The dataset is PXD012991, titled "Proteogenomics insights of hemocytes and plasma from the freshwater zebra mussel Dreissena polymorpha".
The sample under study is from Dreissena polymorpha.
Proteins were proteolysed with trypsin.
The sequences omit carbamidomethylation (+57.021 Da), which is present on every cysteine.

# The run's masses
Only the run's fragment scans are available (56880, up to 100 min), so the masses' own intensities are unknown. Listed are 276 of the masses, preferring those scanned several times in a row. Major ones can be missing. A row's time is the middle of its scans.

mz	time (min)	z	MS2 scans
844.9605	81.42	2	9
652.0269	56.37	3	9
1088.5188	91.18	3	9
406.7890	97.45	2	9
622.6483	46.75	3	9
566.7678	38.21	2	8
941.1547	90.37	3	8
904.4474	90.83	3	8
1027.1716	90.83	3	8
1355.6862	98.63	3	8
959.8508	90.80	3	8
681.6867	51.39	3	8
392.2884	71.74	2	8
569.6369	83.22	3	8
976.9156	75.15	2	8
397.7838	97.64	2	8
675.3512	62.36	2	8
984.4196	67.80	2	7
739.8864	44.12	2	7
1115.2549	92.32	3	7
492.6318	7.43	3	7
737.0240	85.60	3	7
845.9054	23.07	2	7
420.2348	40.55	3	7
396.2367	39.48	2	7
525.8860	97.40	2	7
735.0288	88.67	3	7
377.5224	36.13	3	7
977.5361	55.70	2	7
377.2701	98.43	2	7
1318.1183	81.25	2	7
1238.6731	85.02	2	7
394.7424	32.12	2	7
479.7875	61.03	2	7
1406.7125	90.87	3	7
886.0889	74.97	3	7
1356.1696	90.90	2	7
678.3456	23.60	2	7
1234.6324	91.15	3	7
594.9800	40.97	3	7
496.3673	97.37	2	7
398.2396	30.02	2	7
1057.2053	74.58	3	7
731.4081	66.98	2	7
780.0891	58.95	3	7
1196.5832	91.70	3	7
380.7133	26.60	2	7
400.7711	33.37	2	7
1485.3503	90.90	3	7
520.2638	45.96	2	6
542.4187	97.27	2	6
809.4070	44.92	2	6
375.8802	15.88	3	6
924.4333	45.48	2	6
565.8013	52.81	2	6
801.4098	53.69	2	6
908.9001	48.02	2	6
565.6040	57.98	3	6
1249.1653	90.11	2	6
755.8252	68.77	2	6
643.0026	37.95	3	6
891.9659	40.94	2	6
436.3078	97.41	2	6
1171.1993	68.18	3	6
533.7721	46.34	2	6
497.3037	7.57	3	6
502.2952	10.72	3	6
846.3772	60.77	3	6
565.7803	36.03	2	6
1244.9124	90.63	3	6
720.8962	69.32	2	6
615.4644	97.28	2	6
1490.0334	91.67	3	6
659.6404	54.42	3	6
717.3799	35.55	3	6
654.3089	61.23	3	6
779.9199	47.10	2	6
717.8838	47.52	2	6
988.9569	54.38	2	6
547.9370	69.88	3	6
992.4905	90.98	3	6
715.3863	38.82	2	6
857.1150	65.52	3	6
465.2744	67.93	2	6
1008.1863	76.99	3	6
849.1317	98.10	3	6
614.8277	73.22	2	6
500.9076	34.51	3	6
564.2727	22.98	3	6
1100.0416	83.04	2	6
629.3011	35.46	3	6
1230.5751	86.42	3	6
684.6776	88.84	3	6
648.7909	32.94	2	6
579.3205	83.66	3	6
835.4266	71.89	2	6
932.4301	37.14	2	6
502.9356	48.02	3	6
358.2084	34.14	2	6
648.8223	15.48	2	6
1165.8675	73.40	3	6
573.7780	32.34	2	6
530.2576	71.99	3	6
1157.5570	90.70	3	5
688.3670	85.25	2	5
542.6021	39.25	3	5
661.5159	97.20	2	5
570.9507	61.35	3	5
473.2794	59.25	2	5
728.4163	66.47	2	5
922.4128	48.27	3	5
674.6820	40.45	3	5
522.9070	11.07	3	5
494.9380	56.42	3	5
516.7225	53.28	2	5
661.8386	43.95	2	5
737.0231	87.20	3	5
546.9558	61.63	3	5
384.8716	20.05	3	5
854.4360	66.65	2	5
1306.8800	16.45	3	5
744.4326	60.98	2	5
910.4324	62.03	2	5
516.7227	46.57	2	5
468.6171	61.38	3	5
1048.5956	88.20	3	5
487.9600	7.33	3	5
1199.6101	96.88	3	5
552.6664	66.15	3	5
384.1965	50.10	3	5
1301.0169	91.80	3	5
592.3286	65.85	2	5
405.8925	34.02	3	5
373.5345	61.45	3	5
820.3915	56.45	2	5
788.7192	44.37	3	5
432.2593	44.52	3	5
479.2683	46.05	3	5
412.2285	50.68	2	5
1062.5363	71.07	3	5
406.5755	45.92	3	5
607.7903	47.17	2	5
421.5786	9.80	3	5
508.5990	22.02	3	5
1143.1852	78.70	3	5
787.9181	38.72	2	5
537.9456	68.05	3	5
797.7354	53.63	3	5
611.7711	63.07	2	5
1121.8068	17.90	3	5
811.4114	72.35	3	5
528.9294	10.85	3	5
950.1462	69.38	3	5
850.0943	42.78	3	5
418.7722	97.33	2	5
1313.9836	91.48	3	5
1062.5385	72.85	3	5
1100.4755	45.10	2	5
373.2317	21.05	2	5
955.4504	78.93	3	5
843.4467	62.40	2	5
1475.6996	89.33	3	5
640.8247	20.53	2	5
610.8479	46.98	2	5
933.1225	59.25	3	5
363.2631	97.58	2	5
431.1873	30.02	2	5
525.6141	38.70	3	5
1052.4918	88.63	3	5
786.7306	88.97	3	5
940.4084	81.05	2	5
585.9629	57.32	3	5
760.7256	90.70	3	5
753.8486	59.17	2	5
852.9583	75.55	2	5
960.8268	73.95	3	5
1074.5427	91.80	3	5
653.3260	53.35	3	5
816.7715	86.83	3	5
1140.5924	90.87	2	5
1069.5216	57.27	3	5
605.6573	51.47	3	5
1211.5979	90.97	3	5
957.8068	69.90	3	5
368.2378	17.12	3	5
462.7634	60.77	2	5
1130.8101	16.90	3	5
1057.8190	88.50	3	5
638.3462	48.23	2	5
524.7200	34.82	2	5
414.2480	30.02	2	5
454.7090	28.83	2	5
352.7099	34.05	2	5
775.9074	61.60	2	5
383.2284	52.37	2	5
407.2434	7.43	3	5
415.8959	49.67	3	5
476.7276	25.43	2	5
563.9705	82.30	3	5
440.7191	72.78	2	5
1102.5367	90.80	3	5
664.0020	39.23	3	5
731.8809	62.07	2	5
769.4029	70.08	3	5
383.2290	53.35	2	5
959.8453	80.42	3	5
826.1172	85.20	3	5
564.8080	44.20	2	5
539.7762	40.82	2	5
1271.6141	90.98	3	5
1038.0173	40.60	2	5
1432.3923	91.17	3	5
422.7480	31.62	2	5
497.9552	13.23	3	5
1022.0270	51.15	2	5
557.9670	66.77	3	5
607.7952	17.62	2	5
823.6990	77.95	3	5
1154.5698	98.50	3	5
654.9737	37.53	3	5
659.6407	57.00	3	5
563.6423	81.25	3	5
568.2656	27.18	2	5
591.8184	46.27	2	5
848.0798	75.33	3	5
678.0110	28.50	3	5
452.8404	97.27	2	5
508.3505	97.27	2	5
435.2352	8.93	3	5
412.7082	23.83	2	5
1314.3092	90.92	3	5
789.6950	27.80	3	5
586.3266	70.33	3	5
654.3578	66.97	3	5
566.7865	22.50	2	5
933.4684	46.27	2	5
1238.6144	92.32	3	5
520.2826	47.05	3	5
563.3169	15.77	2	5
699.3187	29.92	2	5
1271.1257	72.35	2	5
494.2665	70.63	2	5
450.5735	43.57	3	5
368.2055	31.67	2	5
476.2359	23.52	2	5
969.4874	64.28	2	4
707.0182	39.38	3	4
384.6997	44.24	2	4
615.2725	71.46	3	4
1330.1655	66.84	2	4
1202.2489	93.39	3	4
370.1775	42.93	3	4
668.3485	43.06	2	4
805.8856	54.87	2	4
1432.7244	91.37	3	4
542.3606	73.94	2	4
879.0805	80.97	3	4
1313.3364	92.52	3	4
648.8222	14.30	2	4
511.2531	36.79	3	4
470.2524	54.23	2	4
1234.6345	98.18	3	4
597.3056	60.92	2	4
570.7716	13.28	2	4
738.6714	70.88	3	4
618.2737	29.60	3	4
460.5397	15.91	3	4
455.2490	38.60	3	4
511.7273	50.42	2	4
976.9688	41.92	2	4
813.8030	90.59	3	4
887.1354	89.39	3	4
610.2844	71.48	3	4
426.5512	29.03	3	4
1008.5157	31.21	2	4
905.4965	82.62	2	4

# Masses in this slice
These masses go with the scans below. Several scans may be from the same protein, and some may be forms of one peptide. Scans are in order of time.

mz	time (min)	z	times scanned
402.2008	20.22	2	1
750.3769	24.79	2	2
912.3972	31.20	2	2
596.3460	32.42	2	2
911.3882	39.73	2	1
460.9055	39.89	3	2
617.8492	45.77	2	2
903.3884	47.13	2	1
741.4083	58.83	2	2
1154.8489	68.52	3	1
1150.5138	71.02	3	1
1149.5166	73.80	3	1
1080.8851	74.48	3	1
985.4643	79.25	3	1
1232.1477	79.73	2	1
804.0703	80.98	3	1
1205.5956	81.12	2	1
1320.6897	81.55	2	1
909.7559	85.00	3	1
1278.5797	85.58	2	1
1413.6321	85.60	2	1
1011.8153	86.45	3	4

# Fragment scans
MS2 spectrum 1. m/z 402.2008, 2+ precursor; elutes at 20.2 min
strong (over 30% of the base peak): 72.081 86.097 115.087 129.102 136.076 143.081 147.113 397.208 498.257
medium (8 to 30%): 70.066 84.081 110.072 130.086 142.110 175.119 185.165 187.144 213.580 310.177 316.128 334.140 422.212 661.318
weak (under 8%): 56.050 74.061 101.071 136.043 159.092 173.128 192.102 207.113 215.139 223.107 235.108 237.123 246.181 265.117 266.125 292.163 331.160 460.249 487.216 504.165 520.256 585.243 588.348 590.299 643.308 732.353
Proposed peptide: AAYTSYK (confidence 0.99)
Protein: Sushi domain-containing protein (DPMN_100300, A0A9D4LH93)
Peak annotations: 74.06 is immonium T | 84.08 is immonium K-NH3 | 115.09 is a(2) | 129.10 is y(1)-H2O | 130.09 is y(1)-NH3 | 136.08 is immonium Y | 143.08 is b(2) | 147.11 is y(1) | 207.11 is int AY-CO | 235.11 is int AY | 237.12 is int YT-CO | 265.12 is int YT | 292.16 is y(2)-H2O | 310.18 is y(2) | 331.16 is y(5)++ | 397.21 is y(3) | 498.26 is y(4) | 643.31 is y(5)-H2O | 661.32 is y(5) | 732.35 is y(6)

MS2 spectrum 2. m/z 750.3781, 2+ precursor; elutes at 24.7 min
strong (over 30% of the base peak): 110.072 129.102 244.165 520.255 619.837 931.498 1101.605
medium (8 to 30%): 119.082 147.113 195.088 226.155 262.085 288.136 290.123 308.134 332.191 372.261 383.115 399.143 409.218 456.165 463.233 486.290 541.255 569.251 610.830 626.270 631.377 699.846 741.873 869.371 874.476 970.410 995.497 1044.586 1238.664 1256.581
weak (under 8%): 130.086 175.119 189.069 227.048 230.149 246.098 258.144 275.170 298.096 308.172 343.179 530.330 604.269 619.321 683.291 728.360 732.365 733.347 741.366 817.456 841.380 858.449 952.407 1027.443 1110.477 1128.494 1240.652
Proposed peptide: TCHGLGGWTGTKPK (confidence 0.99)
Protein: Sushi domain-containing protein (DPMN_100300, A0A9D4LH93)
Peak annotations: 110.07 is immonium H | 129.10 is y(1)-H2O | 130.09 is y(1)-NH3 | 147.11 is y(1) | 195.09 is int HG | 226.16 is y(2)-H2O | 230.15 is int TK | 244.17 is y(2) | 262.09 is b(2) | 288.14 is int WT | 298.10 is int CH | 308.17 is int HGL | 372.26 is y(3) | 399.14 is b(3) | 456.17 is b(4) | 530.33 is y(5) | 541.26 is a(5) | 569.25 is b(5) | 610.83 is y(12)-H2O++ | 619.84 is y(12)++ | 626.27 is b(6) | 631.38 is y(6) | 683.29 is b(7) | 699.85 is y(13)++ | 741.37 is precursor-H2O++ | 741.87 is precursor-H2O++ isotope | 817.46 is y(7) | 841.38 is a(8) | 869.37 is b(8) | 874.48 is y(8) | 931.50 is y(9) | 952.41 is b(9)-H2O | 970.41 is b(9) | 1027.44 is b(10) | 1044.59 is y(10) | 1101.61 is y(11) | 1110.48 is b(11)-H2O | 1128.49 is b(11) | 1238.66 is y(12) | 1256.58 is b(12)

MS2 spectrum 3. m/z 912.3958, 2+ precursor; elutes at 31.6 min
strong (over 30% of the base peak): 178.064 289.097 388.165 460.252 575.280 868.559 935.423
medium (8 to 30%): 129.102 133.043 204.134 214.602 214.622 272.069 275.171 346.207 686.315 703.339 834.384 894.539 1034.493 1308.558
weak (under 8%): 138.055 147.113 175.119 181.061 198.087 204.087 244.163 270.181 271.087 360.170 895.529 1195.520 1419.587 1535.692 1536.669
Proposed peptide: CQVQNCVTMQN(+0.98)NAAGK (confidence 0.90); or CQVQNCVTMQNN(+0.98)AAGK (confidence 0.10)
Protein: Sushi domain-containing protein (DPMN_100300, A0A9D4LH93)
Peak annotations for the first candidate: 129.10 is y(1)-H2O | 133.04 is a(1) | 147.11 is y(1) | 204.13 is y(2) | 271.09 is b(2)-H2O | 272.07 is b(2)-NH3 | 275.17 is y(3) | 289.10 is b(2) | 346.21 is y(4) | 360.17 is a(3) | 388.17 is b(3) | 460.25 is y(5) | 575.28 is y(6) | 686.32 is y(7)-NH3 | 703.34 is y(7) | 834.38 is y(8) | 935.42 is y(9) | 1034.49 is y(10) | 1308.56 is y(12) | 1419.59 is y(13)-NH3 | 1535.69 is y(14)

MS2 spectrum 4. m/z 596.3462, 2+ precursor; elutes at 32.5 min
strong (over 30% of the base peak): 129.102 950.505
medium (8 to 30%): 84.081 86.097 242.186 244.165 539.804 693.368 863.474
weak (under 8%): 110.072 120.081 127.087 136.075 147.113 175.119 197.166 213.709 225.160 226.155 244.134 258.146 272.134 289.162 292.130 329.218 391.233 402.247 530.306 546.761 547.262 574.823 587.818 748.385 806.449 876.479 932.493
Proposed peptide: LKSGLYQINR (confidence 0.99)
Protein: Sushi domain-containing protein (DPMN_100300, A0A9D4LH93)
Peak annotations: 84.08 is immonium K-NH3 | 86.10 is immonium L/I | 136.08 is immonium Y | 175.12 is y(1) | 225.16 is b(2)-NH3 | 242.19 is b(2) | 258.15 is int SGL | 272.13 is y(2)-NH3 | 289.16 is y(2) | 292.13 is int YQ | 329.22 is b(3) | 402.25 is y(3) | 530.31 is y(4) | 539.80 is y(9)++ | 693.37 is y(5) | 806.45 is y(6) | 863.47 is y(7) | 932.49 is y(8)-H2O | 950.51 is y(8)

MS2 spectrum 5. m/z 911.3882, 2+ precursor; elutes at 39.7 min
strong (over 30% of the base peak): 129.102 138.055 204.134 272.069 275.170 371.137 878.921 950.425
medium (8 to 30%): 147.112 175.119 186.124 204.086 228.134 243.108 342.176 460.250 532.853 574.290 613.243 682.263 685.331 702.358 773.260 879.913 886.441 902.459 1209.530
Compared with scan 3, the neutral mass is about 2.02 Da lighter. Shared peaks include scan 3's y(1), y(2), y(3) and y(5).
Proposed peptide: CQ(-17.03)VQNCVTM(+15.99)QNNAAGK (confidence 0.75)
Protein: Sushi domain-containing protein (DPMN_100300, A0A9D4LH93), if the peptide is right
Peak annotations: 129.10 is y(1)-H2O | 147.11 is y(1) | 186.12 is y(2)-H2O | 204.13 is y(2) | 228.13 is int VQ | 243.11 is int QN | 272.07 is b(2) | 275.17 is y(3) | 342.18 is int VQN | 371.14 is b(3) | 460.25 is y(5) | 574.29 is y(6) | 613.24 is b(5) | 773.26 is b(6) | 950.43 is y(9) | 1209.53 is y(11)

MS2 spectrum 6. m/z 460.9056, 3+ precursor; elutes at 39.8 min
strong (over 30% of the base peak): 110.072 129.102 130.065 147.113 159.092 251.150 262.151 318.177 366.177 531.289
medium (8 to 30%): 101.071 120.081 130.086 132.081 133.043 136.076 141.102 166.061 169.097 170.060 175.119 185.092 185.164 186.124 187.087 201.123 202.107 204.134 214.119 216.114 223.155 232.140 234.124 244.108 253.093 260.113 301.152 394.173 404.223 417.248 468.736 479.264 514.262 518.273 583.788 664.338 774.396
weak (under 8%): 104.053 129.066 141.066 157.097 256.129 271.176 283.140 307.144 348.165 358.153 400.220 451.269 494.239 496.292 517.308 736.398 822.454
Proposed peptide: LHDIQGWNVNGK (confidence 0.99)
Protein: Sushi domain-containing protein (DPMN_100300, A0A9D4LH93)
Peak annotations: 101.07 is immonium Q | 110.07 is immonium H | 129.10 is y(1)-H2O | 130.09 is y(1)-NH3 | 147.11 is y(1) | 159.09 is immonium W | 186.12 is y(2)-H2O | 204.13 is y(2) | 214.12 is int NV | 216.11 is int GW-CO | 223.16 is a(2) | 244.11 is int GW | 251.15 is b(2) | 253.09 is int HD | 301.15 is y(3)-NH3 | 318.18 is y(3) | 348.17 is b(3)-H2O | 358.15 is int GWN | 366.18 is b(3) | 400.22 is y(4)-NH3 | 417.25 is y(4) | 451.27 is a(4) | 479.26 is b(4) | 494.24 is int HDIQ | 514.26 is y(5)-NH3 | 531.29 is y(5) | 664.34 is b(6) | 774.40 is y(7)

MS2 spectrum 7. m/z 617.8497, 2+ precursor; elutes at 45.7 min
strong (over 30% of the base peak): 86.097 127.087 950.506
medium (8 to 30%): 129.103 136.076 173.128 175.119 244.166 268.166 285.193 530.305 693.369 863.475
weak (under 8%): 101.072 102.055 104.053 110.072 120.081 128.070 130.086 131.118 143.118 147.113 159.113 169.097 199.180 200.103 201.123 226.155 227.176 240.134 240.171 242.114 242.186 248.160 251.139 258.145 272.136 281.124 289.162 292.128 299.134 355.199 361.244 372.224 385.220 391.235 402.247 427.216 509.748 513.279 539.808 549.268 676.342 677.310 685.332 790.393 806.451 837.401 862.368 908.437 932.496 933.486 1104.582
Relative to scan 4, this peptide measures about 43.01 Da heavier. The peaks in common include that scan's y(1), y(2), y(3), y(4), y(5), y(6), y(7) and y(8). Shifted by that mass: that scan's b(2) to 285.19, b(3) to 372.22.
Proposed peptide: LK(+43.01)SGLYQINR (confidence 0.85); or (+43.01)-LKSGLYQINR (confidence 0.05)
Protein: Sushi domain-containing protein (DPMN_100300, A0A9D4LH93)
Peak annotations for the first candidate: 86.10 is immonium L/I | 101.07 is immonium Q | 136.08 is immonium Y | 175.12 is y(1) | 240.13 is int SGL-H2O | 258.15 is int SGL | 268.17 is b(2)-NH3 | 272.14 is y(2)-NH3 | 285.19 is b(2) | 289.16 is y(2) | 292.13 is int YQ | 355.20 is b(3)-NH3 | 372.22 is b(3) | 385.22 is y(3)-NH3 | 402.25 is y(3) | 513.28 is y(4)-NH3 | 530.31 is y(4) | 676.34 is y(5)-NH3 | 693.37 is y(5) | 806.45 is y(6) | 863.48 is y(7) | 932.50 is y(8)-H2O | 933.49 is y(8)-NH3 | 950.51 is y(8) | 1104.58 is y(9)-NH3

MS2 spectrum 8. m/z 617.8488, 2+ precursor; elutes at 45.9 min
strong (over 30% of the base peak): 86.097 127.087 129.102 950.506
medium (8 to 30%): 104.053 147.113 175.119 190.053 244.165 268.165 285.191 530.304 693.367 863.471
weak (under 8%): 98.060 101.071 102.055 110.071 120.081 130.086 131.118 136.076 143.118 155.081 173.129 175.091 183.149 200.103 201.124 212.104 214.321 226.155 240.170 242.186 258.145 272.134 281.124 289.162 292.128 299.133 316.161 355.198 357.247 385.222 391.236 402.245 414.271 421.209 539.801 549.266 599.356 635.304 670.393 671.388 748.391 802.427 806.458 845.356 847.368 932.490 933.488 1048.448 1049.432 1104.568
The same precursor as scan 7 and at about the same time. The peaks in common include scan 7's y(1), y(2), y(3), y(4), y(5), y(6), y(7) and y(8).
Proposed peptide: LK(+43.01)SGLYQINR (confidence 0.70); or (+43.01)-LKSGLYQINR (confidence 0.15)
Protein: Sushi domain-containing protein (DPMN_100300, A0A9D4LH93)
Peak annotations for the first candidate: 86.10 is immonium L/I | 101.07 is immonium Q | 136.08 is immonium Y | 175.12 is y(1) | 258.15 is int SGL | 268.17 is b(2)-NH3 | 272.13 is y(2)-NH3 | 285.19 is b(2) | 289.16 is y(2) | 292.13 is int YQ | 316.16 is int K(+43.01)SG | 355.20 is b(3)-NH3 | 385.22 is y(3)-NH3 | 402.25 is y(3) | 421.21 is int SGLY | 530.30 is y(4) | 693.37 is y(5) | 806.46 is y(6) | 863.47 is y(7) | 932.49 is y(8)-H2O | 950.51 is y(8)

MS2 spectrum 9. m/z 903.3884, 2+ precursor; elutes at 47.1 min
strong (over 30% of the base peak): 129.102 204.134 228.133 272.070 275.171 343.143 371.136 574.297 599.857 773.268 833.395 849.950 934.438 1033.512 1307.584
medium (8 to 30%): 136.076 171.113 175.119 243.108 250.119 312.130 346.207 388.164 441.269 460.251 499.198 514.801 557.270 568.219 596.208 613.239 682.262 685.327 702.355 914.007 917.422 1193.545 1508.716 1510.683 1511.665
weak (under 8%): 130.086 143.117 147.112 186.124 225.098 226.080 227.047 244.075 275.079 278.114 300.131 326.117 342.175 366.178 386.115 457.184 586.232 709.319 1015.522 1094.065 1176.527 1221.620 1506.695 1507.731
Relative to scan 3, the neutral mass is about 18.01 Da lighter. Shared peaks include scan 3's y(1), y(2), y(3), y(4) and y(5).
Proposed peptide: CQ(-17.03)VQNCVTMQNNAAGK (confidence 0.60); or CQVQ(-17.03)NCVTMQNNAAGK (confidence 0.15)
Protein: Sushi domain-containing protein (DPMN_100300, A0A9D4LH93), if the peptide is right
Peak annotations for the first candidate: 129.10 is y(1)-H2O | 130.09 is y(1)-NH3 | 147.11 is y(1) | 186.12 is y(2)-H2O | 204.13 is y(2) | 228.13 is int VQ | 243.11 is int QN | 244.08 is a(2) | 272.07 is b(2) | 275.08 is int NC | 275.17 is y(3) | 300.13 is int NNA | 342.18 is int VQN | 343.14 is a(3) | 346.21 is y(4) | 371.14 is b(3) | 460.25 is y(5) | 499.20 is b(4) | 557.27 is y(6)-NH3 | 574.30 is y(6) | 596.21 is b(5)-NH3 | 613.24 is b(5) | 685.33 is y(7)-NH3 | 702.36 is y(7) | 709.32 is y(13)-H2O++ | 773.27 is b(6) | 833.40 is y(8) | 917.42 is y(9)-NH3 | 934.44 is y(9) | 1033.51 is y(10) | 1176.53 is y(11)-NH3 | 1193.55 is y(11) | 1307.58 is y(12)

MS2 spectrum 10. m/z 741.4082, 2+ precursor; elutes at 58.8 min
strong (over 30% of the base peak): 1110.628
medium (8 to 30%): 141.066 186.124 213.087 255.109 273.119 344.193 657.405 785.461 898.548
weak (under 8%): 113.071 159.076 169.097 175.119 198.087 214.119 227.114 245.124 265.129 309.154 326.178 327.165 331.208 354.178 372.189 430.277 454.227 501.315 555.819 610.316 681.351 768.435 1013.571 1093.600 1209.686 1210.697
Proposed peptide: GTNVPDIQGVAVGVR (confidence 0.99)
Protein: Sushi domain-containing protein (DPMN_100300, A0A9D4LH93)
Peak annotations: 141.07 is b(2)-H2O | 159.08 is b(2) | 175.12 is y(1) | 186.12 is int NV-CO | 213.09 is int PD | 214.12 is int NV | 245.12 is a(3) | 255.11 is b(3)-H2O | 273.12 is b(3) | 331.21 is y(3) | 344.19 is a(4) | 354.18 is b(4)-H2O | 372.19 is b(4) | 430.28 is y(4) | 454.23 is int PDIQ | 501.32 is y(5) | 555.82 is y(11)++ | 610.32 is int PDIQGV | 657.41 is y(7) | 768.44 is y(8)-NH3 | 785.46 is y(8) | 898.55 is y(9) | 1013.57 is y(10) | 1093.60 is y(11)-NH3 | 1110.63 is y(11) | 1209.69 is y(12) | 1210.70 is y(12) isotope

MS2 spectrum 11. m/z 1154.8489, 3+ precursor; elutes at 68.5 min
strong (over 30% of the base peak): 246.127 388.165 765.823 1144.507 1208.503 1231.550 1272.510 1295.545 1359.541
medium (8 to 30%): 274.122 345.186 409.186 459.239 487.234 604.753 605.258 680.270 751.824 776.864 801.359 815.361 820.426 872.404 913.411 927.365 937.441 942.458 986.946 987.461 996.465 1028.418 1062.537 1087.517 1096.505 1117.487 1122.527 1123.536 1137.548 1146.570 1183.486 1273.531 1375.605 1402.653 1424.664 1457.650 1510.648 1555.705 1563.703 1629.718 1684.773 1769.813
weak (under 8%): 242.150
Proposed peptide: CINVYCQFNHGHVLTFLSPM(+15.99)TSGCVDM(+15.99)SR (confidence 0.90)
Protein: Sushi domain-containing protein (DPMN_100300, A0A9D4LH93)
Peak annotations: 246.13 is a(2) | 274.12 is b(2) | 345.19 is y(3)-CH4SO | 388.17 is b(3) | 409.19 is y(3) | 459.24 is a(4) | 487.23 is b(4) | 680.27 is y(12)++ | 765.82 is b(12)++ | 815.36 is b(13)++ | 913.41 is b(15)-H2O++ | 927.37 is y(8) | 986.95 is b(16)-H2O++ | 987.46 is b(16)-NH3++ | 1028.42 is y(9) | 1087.52 is b(18)-NH3++ | 1208.50 is y(11)-CH4SO | 1272.51 is y(11) | 1295.55 is y(12)-CH4SO | 1359.54 is y(12) | 1629.72 is b(13) | 1769.81 is y(16)-CH4SO

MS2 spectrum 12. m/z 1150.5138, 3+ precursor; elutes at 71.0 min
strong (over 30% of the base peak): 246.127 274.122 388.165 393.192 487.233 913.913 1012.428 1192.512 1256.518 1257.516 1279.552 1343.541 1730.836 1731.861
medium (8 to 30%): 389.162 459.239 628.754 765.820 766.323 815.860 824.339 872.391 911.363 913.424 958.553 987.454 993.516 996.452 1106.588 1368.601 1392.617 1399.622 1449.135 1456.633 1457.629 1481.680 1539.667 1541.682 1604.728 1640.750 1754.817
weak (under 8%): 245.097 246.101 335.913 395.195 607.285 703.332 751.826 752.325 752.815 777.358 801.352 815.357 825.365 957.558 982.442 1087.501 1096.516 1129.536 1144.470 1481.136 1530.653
Proposed peptide: CINVYCQFN(+0.98)HGHVLTFLSPM(+15.99)TSGCVDMSR selected as M+2 (confidence 0.70); or CINVYCQ(+0.98)FNHGHVLTFLSPM(+15.99)TSGCVDMSR selected as M+2 (confidence 0.15); or CINVYCQFNHGHVLTFLSPM(+15.99)TSGCVDMSR selected as M+3 (confidence 0.05)
Protein: Sushi domain-containing protein (DPMN_100300, A0A9D4LH93)
Peak annotations for the first candidate: 245.10 is int PM(+15.99) | 246.10 is y(4)-NH3++ | 246.13 is a(2) | 274.12 is b(2) | 388.17 is b(3) | 393.19 is y(3) | 459.24 is a(4) | 487.23 is b(4) | 607.29 is y(5) | 628.75 is y(11)++ | 766.32 is b(12)++ | 815.86 is b(13)++ | 824.34 is y(7) | 872.39 is b(14)++ | 911.36 is y(8) | 913.91 is b(15)-H2O++ | 987.45 is b(16)-H2O++ | 996.45 is b(16)++ | 1012.43 is y(9) | 1087.50 is b(18)-H2O++ | 1096.52 is b(18)++ | 1192.51 is y(11)-CH4SO | 1256.52 is y(11) | 1257.52 is y(11) isotope | 1343.54 is y(12) | 1399.62 is y(24)++ | 1456.63 is y(13) | 1457.63 is y(13) isotope | 1481.14 is y(25)++ | 1530.65 is y(26)++ | 1640.75 is y(15)-CH4SO

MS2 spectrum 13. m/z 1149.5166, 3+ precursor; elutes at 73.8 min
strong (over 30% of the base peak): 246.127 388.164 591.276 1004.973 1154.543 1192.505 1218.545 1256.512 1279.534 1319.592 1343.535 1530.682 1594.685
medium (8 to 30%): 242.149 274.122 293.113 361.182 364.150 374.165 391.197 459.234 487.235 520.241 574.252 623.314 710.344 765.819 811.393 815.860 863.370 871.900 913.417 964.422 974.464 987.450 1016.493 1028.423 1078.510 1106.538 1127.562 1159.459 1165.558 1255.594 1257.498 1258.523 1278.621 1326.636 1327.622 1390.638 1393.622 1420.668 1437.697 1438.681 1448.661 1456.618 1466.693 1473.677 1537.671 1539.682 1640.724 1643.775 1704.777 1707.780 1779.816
Relative to scan 11, the neutral mass is about 16.00 Da lighter. Recurring here: scan 11's b(2), b(3), b(4), b(12)++ and y(9). Moved by the same mass: scan 11's y(11) to 1256.51, y(12) to 1343.54.
Proposed peptide: CINVYCQFNHGHVLTFLSPMTSGCVDM(+15.99)SR (confidence 0.85)
Protein: Sushi domain-containing protein (DPMN_100300, A0A9D4LH93)
Peak annotations: 246.13 is a(2) | 274.12 is b(2) | 388.16 is b(3) | 487.24 is b(4) | 765.82 is b(12)++ | 863.37 is b(14)-NH3++ | 871.90 is b(14)++ | 913.42 is b(15)-H2O++ | 964.42 is y(9)-CH4SO | 987.45 is b(16)-NH3++ | 1028.42 is y(9) | 1159.46 is y(10) | 1192.51 is y(11)-CH4SO | 1256.51 is y(11) | 1343.54 is y(12) | 1456.62 is y(13) | 1643.78 is y(28)++

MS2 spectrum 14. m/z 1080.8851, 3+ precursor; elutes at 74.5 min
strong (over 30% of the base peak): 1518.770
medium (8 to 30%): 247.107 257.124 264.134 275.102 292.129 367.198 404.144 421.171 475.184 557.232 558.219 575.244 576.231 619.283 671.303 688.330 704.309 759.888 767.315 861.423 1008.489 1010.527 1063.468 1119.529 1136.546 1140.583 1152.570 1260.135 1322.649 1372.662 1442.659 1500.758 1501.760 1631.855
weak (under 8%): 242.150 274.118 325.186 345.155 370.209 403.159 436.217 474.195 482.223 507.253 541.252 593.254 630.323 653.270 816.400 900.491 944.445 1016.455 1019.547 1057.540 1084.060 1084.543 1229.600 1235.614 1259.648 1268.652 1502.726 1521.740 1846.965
Proposed peptide: QYEATIQQITAFNTLPVSVQFNKHDGYK (confidence 0.99)
Protein: Sushi domain-containing protein (DPMN_100300, A0A9D4LH93)
Peak annotations: 242.15 is int IQ | 257.12 is int QQ | 264.13 is a(2) | 274.12 is b(2)-H2O | 275.10 is b(2)-NH3 | 292.13 is b(2) | 367.20 is y(3) | 370.21 is int IQQ | 403.16 is b(3)-H2O | 404.14 is b(3)-NH3 | 421.17 is b(3) | 474.20 is b(4)-H2O | 475.18 is b(4)-NH3 | 482.22 is y(4) | 575.24 is b(5)-H2O | 576.23 is b(5)-NH3 | 593.25 is b(5) | 619.28 is y(5) | 688.33 is b(6)-H2O | 759.89 is y(13)++ | 861.42 is y(7) | 944.45 is b(8)-H2O | 1008.49 is y(8) | 1057.54 is b(9)-H2O | 1119.53 is y(9)-NH3 | 1136.55 is y(9) | 1235.61 is y(10) | 1259.65 is y(22)-NH3++ | 1322.65 is y(11) | 1500.76 is y(13)-H2O | 1501.76 is y(13)-H2O isotope | 1518.77 is y(13) | 1631.86 is y(14)

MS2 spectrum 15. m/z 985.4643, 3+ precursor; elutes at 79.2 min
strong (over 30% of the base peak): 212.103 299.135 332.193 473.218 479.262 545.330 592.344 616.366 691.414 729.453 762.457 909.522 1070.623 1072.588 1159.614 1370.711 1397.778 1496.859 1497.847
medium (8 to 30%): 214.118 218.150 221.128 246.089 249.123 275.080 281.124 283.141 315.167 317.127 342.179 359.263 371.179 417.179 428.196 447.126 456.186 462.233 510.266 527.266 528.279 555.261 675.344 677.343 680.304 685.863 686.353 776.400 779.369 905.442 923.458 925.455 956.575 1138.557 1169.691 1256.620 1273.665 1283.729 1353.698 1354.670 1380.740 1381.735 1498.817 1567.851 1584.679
Proposed peptide: VNGKEFTFTNCDGNPNSYFAVLFNAK (confidence 0.99)
Protein: Sushi domain-containing protein (DPMN_100300, A0A9D4LH93)
Peak annotations: 212.10 is int NP | 214.12 is b(2) | 218.15 is y(2) | 221.13 is int FT-CO | 249.12 is int FT | 275.08 is int NC | 281.12 is int PNS-H2O | 299.14 is int PNS | 315.17 is y(3)-NH3 | 332.19 is y(3) | 447.13 is int NCDG | 462.23 is b(8)++ | 479.26 is y(4) | 510.27 is b(5)-H2O | 528.28 is b(5) | 592.34 is y(5) | 675.34 is b(6) | 677.34 is y(12)-NH3++ | 680.30 is int PNSYFA | 685.86 is y(12)++ | 691.41 is y(6) | 762.46 is y(7) | 776.40 is b(7) | 905.44 is b(8)-H2O | 909.52 is y(8) | 923.46 is b(8) | 1072.59 is y(9) | 1138.56 is b(10) | 1159.61 is y(10) | 1256.62 is y(11)-NH3 | 1273.67 is y(11) | 1353.70 is y(12)-NH3 | 1370.71 is y(12) | 1584.68 is b(14)
Probably mixed in: GVMNAVNNVNNIIAGELVK (2+), giving 359.26 is y(3) | 473.22 is b(5) | 545.33 is y(5) | 616.37 is y(6) | 729.45 is y(7) | 956.58 is y(9) | 1070.62 is y(10) | 1169.69 is y(11) | 1283.73 is y(12) | 1397.78 is y(13)

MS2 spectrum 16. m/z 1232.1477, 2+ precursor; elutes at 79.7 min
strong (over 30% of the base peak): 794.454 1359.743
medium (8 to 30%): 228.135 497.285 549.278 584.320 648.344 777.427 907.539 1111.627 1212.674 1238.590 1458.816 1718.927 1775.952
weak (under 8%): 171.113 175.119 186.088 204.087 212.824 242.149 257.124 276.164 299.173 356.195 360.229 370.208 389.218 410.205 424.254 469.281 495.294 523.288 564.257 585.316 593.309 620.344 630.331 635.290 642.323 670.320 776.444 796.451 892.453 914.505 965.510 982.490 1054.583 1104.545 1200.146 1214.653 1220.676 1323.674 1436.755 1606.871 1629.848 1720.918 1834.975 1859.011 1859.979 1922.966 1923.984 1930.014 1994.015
Proposed peptide: GILNAAM(+15.99)GPYVFTGFIPLSHNVK selected as M+1 (confidence 0.80); or GILN(+0.98)AAM(+15.99)GPYVFTGFIPLSHNVK (confidence 0.15)
Protein: Sushi domain-containing protein (DPMN_100300, A0A9D4LH93)
Peak annotations for the first candidate: 171.11 is b(2) | 186.09 is int NA | 228.14 is int LN | 257.12 is int NAA | 299.17 is int LNA | 360.23 is y(3) | 370.21 is int LNAA | 469.28 is b(5) | 497.29 is y(4) | 523.29 is b(6)-NH3 | 549.28 is int PLSHN | 584.32 is y(5) | 648.34 is int PLSHNV | 670.32 is b(7)-NH3 | 776.44 is y(7)-H2O | 777.43 is y(7)-NH3 | 794.45 is y(7) | 907.54 is y(8) | 1111.63 is y(10) | 1212.67 is y(11) | 1359.74 is y(12) | 1458.82 is y(13) | 1718.93 is y(15) | 1775.95 is y(16) | 1922.97 is y(17) | 1923.98 is y(17) isotope | 1994.02 is y(18)

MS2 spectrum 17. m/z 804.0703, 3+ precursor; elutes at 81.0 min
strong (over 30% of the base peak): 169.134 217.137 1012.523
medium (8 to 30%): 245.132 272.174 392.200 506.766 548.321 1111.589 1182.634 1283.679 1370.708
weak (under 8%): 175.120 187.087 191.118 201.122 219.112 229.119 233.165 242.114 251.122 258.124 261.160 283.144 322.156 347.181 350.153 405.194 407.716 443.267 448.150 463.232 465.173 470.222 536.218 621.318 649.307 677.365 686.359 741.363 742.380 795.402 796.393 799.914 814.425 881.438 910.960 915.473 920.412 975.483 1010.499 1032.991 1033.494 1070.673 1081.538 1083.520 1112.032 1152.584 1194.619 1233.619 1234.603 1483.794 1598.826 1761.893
Proposed peptide: LMFAWYDLSTAVPTHEYLPR (confidence 0.99)
Protein: Sushi domain-containing protein (DPMN_100300, A0A9D4LH93)
Peak annotations: 175.12 is y(1) | 191.12 is int FA-CO | 217.14 is a(2) | 219.11 is int FA | 229.12 is int DL | 245.13 is b(2) | 258.12 is int AW | 272.17 is y(2) | 322.16 is int WY-CO | 350.15 is int WY | 392.20 is b(3) | 405.19 is int FAW | 407.72 is y(6)++ | 506.77 is y(8)++ | 536.22 is int AWYD | 548.32 is y(4) | 677.37 is y(5) | 741.36 is int PTHEYL | 799.91 is y(14)++ | 814.43 is y(6) | 881.44 is y(15)++ | 915.47 is y(7) | 1012.52 is y(8) | 1111.59 is y(9) | 1182.63 is y(10) | 1283.68 is y(11) | 1370.71 is y(12) | 1483.79 is y(13) | 1598.83 is y(14) | 1761.89 is y(15)

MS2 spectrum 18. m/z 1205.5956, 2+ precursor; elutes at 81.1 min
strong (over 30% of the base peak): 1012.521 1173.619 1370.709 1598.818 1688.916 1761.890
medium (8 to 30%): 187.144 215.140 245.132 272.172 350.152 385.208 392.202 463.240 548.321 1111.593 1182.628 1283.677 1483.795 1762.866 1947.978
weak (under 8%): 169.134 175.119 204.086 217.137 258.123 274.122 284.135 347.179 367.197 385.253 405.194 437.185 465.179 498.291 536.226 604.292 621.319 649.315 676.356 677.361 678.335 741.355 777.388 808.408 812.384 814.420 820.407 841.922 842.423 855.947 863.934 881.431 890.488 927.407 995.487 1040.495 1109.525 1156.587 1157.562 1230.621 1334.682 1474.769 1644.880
The same neutral mass as scan 17, in a different charge state and at about the same time. The peaks in common include scan 17's y(8), y(9), y(10), y(11), y(12), y(13), y(14) and y(15).
Proposed peptide: LMFAWYDLSTAVPTHEYLPR (confidence 0.99)
Protein: Sushi domain-containing protein (DPMN_100300, A0A9D4LH93)
Peak annotations: 175.12 is y(1) | 217.14 is a(2) | 245.13 is b(2) | 258.12 is int AW | 272.17 is y(2) | 350.15 is int WY | 385.25 is y(3) | 392.20 is b(3) | 405.19 is int FAW | 463.24 is b(4) | 465.18 is int WYD | 548.32 is y(4) | 621.32 is a(5) | 649.32 is b(5) | 677.36 is y(5) | 741.36 is int PTHEYL | 812.38 is b(6) | 814.42 is y(6) | 927.41 is b(7) | 995.49 is y(8)-NH3 | 1012.52 is y(8) | 1040.50 is b(8) | 1109.53 is b(9)-H2O | 1111.59 is y(9) | 1182.63 is y(10) | 1283.68 is y(11) | 1370.71 is y(12) | 1483.80 is y(13) | 1598.82 is y(14) | 1761.89 is y(15) | 1947.98 is y(16)

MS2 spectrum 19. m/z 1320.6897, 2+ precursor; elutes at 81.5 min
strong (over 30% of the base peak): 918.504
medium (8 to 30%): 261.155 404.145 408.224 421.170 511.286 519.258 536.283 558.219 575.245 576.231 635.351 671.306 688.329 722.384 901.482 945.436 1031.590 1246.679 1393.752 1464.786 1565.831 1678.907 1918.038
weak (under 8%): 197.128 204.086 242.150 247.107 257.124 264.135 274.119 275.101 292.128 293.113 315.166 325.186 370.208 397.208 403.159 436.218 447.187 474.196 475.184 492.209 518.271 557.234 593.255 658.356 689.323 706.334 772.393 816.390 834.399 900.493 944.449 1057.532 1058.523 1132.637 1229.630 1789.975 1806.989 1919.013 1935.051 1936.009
Compared with scan 14, this peptide measures about 600.27 Da lighter. Recurring here: that scan's b(2), b(3) and b(5). Moved by the same mass: that scan's y(7) to 261.16 (y(2) here), y(8) to 408.22 (y(3) here), y(9) to 536.28 (y(4) here), y(10) to 635.35 (y(5) here), y(11) to 722.38 (y(6) here).
Proposed peptide: QYEATIQQITAFNTLPVSVQFNK (confidence 0.99)
Protein: Sushi domain-containing protein (DPMN_100300, A0A9D4LH93)
Peak annotations: 197.13 is int PV | 242.15 is int IQ | 257.12 is int QQ | 261.16 is y(2) | 264.14 is a(2) | 274.12 is b(2)-H2O | 275.10 is b(2)-NH3 | 292.13 is b(2) | 293.11 is int YE | 315.17 is int SVQ | 370.21 is int IQQ | 403.16 is b(3)-H2O | 404.15 is b(3)-NH3 | 408.22 is y(3) | 421.17 is b(3) | 474.20 is b(4)-H2O | 475.18 is b(4)-NH3 | 492.21 is b(4) | 511.29 is int PVSVQ | 518.27 is y(4)-H2O | 519.26 is y(4)-NH3 | 536.28 is y(4) | 575.25 is b(5)-H2O | 576.23 is b(5)-NH3 | 593.26 is b(5) | 635.35 is y(5) | 658.36 is int PVSVQF | 688.33 is b(6)-H2O | 706.33 is b(6) | 722.38 is y(6) | 816.39 is b(7)-H2O | 834.40 is b(7) | 900.49 is y(8)-H2O | 901.48 is y(8)-NH3 | 918.50 is y(8) | 944.45 is b(8)-H2O | 945.44 is b(8)-NH3 | 1031.59 is y(9) | 1057.53 is b(9)-H2O | 1058.52 is b(9)-NH3 | 1132.64 is y(10) | 1246.68 is y(11) | 1393.75 is y(12) | 1464.79 is y(13) | 1565.83 is y(14) | 1678.91 is y(15) | 1806.99 is y(16)

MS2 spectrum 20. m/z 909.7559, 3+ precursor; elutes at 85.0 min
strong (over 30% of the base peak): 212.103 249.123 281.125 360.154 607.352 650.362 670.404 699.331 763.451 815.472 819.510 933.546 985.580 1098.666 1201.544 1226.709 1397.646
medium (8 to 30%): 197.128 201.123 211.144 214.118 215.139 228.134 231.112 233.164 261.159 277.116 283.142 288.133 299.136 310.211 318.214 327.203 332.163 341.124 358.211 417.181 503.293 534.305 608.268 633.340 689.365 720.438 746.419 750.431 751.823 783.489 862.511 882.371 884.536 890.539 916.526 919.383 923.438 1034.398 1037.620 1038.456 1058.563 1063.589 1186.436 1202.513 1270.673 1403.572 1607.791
Proposed peptide: EFTFTNCDGNPNSYFAVLFNAK(+43.01)K (confidence 0.30); or EFTFTNCDGNPNSYFAVLFNAKK(+43.01) (confidence 0.05)
Protein: Sushi domain-containing protein (DPMN_100300, A0A9D4LH93), if the peptide is right
Peak annotations for the first candidate: 249.12 is a(2) | 277.12 is b(2) | 281.13 is int PNS-H2O | 299.14 is int PNS | 318.21 is y(2) | 360.15 is b(3)-H2O | 503.29 is y(4) | 608.27 is b(5)-H2O | 633.34 is y(5)-NH3 | 650.36 is y(5) | 746.42 is y(6)-NH3 | 763.45 is y(6) | 862.51 is y(7) | 916.53 is y(8)-NH3 | 933.55 is y(8) | 1063.59 is y(9)-NH3 | 1186.44 is b(10)

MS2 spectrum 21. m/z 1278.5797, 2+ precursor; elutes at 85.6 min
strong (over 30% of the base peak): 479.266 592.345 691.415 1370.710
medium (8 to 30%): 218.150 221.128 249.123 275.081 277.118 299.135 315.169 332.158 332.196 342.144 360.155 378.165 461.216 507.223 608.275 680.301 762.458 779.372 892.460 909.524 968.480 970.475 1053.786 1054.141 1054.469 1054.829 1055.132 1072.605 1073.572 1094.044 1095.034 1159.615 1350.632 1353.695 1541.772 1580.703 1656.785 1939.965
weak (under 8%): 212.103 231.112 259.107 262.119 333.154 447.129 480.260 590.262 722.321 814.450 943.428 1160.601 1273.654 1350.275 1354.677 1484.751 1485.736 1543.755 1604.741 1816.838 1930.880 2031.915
Against scan 15, the neutral mass is about 398.23 Da lighter. Recurring here: that scan's y(4), y(5), y(6), y(7), y(8), y(10), y(11) and y(12). Shifted by that mass: scan 15's b(6) to 277.12 (b(2) here), b(7) to 378.17 (b(3) here).
Proposed peptide: EFTFTNCDGNPNSYFAVLFNAK (confidence 0.99)
Protein: Sushi domain-containing protein (DPMN_100300, A0A9D4LH93)
Peak annotations: 212.10 is int NP | 218.15 is y(2) | 249.12 is a(2) | 259.11 is b(2)-H2O | 262.12 is int FN | 275.08 is int NC | 277.12 is b(2) | 299.14 is int PNS | 315.17 is y(3)-NH3 | 332.20 is y(3) | 333.15 is int FNA | 360.16 is b(3)-H2O | 378.17 is b(3) | 447.13 is int NCDG | 479.27 is y(4) | 507.22 is b(4)-H2O | 592.35 is y(5) | 608.28 is b(5)-H2O | 680.30 is int PNSYFA | 691.42 is y(6) | 722.32 is b(6)-H2O | 762.46 is y(7) | 909.52 is y(8) | 1159.62 is y(10) | 1273.65 is y(11) | 1353.70 is y(12)-NH3 | 1370.71 is y(12) | 1484.75 is y(13) | 1541.77 is y(14) | 1656.79 is y(15) | 1816.84 is y(16) | 1930.88 is y(17) | 2031.92 is y(18)

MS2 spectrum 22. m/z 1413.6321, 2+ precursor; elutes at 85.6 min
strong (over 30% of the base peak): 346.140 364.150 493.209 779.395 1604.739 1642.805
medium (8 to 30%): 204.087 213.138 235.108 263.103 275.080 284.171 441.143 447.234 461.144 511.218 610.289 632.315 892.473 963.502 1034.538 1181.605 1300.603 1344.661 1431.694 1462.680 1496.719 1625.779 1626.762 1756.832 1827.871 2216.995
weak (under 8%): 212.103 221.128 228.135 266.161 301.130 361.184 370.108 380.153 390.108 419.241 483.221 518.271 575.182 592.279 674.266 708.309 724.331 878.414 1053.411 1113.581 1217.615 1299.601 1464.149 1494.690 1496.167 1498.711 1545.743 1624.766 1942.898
Proposed peptide: DFTFVNCDANPNSYFAALFNAYHK (confidence 0.99)
Protein: Sushi domain-containing protein (DPMN_100300, A0A9D4LH93)
Peak annotations: 212.10 is int NP | 235.11 is a(2) | 263.10 is b(2) | 266.16 is y(2)-H2O | 275.08 is int NC | 284.17 is y(2) | 301.13 is int YH | 346.14 is b(3)-H2O | 361.18 is int FVN | 364.15 is b(3) | 390.11 is int NCD | 447.23 is y(3) | 461.14 is int NCDA | 483.22 is a(4) | 493.21 is b(4)-H2O | 511.22 is b(4) | 518.27 is y(4) | 592.28 is b(5)-H2O | 610.29 is b(5) | 632.32 is y(5) | 724.33 is b(6) | 779.40 is y(6) | 892.47 is y(7) | 963.50 is y(8) | 1034.54 is y(9) | 1053.41 is b(9)-NH3 | 1181.61 is y(10) | 1344.66 is y(11) | 1431.69 is y(12) | 1545.74 is y(13) | 1624.77 is y(14)-H2O | 1625.78 is y(14)-NH3 | 1642.81 is y(14) | 1756.83 is y(15) | 1827.87 is y(16) | 1942.90 is y(17) | 2217.00 is y(19)

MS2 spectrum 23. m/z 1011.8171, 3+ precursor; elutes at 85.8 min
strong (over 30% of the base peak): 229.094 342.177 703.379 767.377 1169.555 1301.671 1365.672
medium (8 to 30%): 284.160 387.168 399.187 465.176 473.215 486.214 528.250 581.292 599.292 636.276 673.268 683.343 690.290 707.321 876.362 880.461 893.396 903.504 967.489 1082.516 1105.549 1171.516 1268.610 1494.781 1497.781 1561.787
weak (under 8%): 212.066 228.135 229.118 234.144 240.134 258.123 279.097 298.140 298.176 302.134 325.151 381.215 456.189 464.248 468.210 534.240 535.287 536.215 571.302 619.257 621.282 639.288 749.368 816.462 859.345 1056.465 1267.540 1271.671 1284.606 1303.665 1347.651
Proposed peptide: NNLMYAWYDLSTPVPVSDSLPAAM(+15.99)FSK (confidence 0.99)
Protein: Sushi domain-containing protein (DPMN_100300, A0A9D4LH93)
Peak annotations: 212.07 is b(2)-NH3 | 228.14 is int NL | 229.09 is b(2) | 229.12 is int DL | 234.14 is y(2) | 240.13 is int PAA | 258.12 is int AW | 279.10 is int YD | 284.16 is int PVS | 298.18 is int TPV | 302.13 is int VSD | 325.15 is b(3)-NH3 | 342.18 is b(3) | 381.22 is y(3) | 387.17 is int PAAM(+15.99) | 399.19 is int PVSD | 456.19 is b(4)-NH3 | 464.25 is y(4)-CH4SO | 465.18 is int WYD | 473.22 is b(4) | 528.25 is y(4) | 534.24 is int PAAM(+15.99)F | 535.29 is y(5)-CH4SO | 536.22 is int AWYD | 599.29 is y(5) | 619.26 is b(5)-NH3 | 636.28 is b(5) | 683.34 is y(13)++ | 690.29 is b(6)-NH3 | 703.38 is y(7)-CH4SO | 707.32 is b(6) | 749.37 is y(7)-H2O | 767.38 is y(7) | 816.46 is y(8)-CH4SO | 876.36 is b(7)-NH3 | 880.46 is y(8) | 893.40 is b(7) | 967.49 is y(9) | 1056.47 is b(8) | 1082.52 is y(10) | 1105.55 is y(11)-CH4SO | 1169.56 is y(11) | 1267.54 is b(10)-NH3 | 1268.61 is y(12) | 1301.67 is y(13)-CH4SO | 1347.65 is y(13)-H2O | 1365.67 is y(13) | 1561.79 is y(15)

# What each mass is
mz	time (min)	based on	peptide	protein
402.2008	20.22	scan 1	AAYTSYK	Sushi domain-containing protein (A0A9D4LH93)
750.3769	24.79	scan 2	TCHGLGGWTGTKPK	Sushi domain-containing protein (A0A9D4LH93)
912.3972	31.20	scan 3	CQVQNCVTMQN(+0.98)NAAGK (site uncertain)	Sushi domain-containing protein (A0A9D4LH93)
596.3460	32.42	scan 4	LKSGLYQINR	Sushi domain-containing protein (A0A9D4LH93)
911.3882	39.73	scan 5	CQ(-17.03)VQNCVTM(+15.99)QNNAAGK (uncertain)	Sushi domain-containing protein (A0A9D4LH93), if the peptide is right
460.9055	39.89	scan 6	LHDIQGWNVNGK	Sushi domain-containing protein (A0A9D4LH93)
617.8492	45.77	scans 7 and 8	LK(+43.01)SGLYQINR (site uncertain)	Sushi domain-containing protein (A0A9D4LH93)
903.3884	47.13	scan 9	CQ(-17.03)VQNCVTMQNNAAGK (uncertain)	Sushi domain-containing protein (A0A9D4LH93), if the peptide is right
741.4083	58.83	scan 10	GTNVPDIQGVAVGVR	Sushi domain-containing protein (A0A9D4LH93)
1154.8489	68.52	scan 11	CINVYCQFNHGHVLTFLSPM(+15.99)TSGCVDM(+15.99)SR	Sushi domain-containing protein (A0A9D4LH93)
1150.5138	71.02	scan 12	CINVYCQFN(+0.98)HGHVLTFLSPM(+15.99)TSGCVDMSR selected as M+2 (uncertain)	Sushi domain-containing protein (A0A9D4LH93)
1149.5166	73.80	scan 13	CINVYCQFNHGHVLTFLSPMTSGCVDM(+15.99)SR	Sushi domain-containing protein (A0A9D4LH93)
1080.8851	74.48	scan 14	QYEATIQQITAFNTLPVSVQFNKHDGYK	Sushi domain-containing protein (A0A9D4LH93)
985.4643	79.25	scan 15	VNGKEFTFTNCDGNPNSYFAVLFNAK	Sushi domain-containing protein (A0A9D4LH93)
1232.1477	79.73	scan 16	GILNAAM(+15.99)GPYVFTGFIPLSHNVK selected as M+1 (uncertain)	Sushi domain-containing protein (A0A9D4LH93)
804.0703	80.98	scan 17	LMFAWYDLSTAVPTHEYLPR	Sushi domain-containing protein (A0A9D4LH93)
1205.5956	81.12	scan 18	LMFAWYDLSTAVPTHEYLPR	Sushi domain-containing protein (A0A9D4LH93)
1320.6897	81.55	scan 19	QYEATIQQITAFNTLPVSVQFNK	Sushi domain-containing protein (A0A9D4LH93)
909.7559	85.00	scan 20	EFTFTNCDGNPNSYFAVLFNAK(+43.01)K (only a guess)	Sushi domain-containing protein (A0A9D4LH93), if the peptide is right
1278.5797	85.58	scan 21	EFTFTNCDGNPNSYFAVLFNAK	Sushi domain-containing protein (A0A9D4LH93)
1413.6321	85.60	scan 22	DFTFVNCDANPNSYFAALFNAYHK	Sushi domain-containing protein (A0A9D4LH93)
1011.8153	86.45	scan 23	NNLMYAWYDLSTPVPVSDSLPAAM(+15.99)FSK	Sushi domain-containing protein (A0A9D4LH93)

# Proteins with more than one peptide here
- Scans 1, 2, 3, 4, 6, 7, 8, 10, 11, 12, 13, 14, 15, 16, 17, 18, 19, 21, 22 and 23: 15 peptides of Sushi domain-containing protein (DPMN_100300, A0A9D4LH93). These scans cover residues 49-77, 146-181, 193-212, 232-246, 291-330, 383-433, 441-466, 468-474 and 478-504 of its 611 residues. Scans 5, 9 and 20 may belong here too.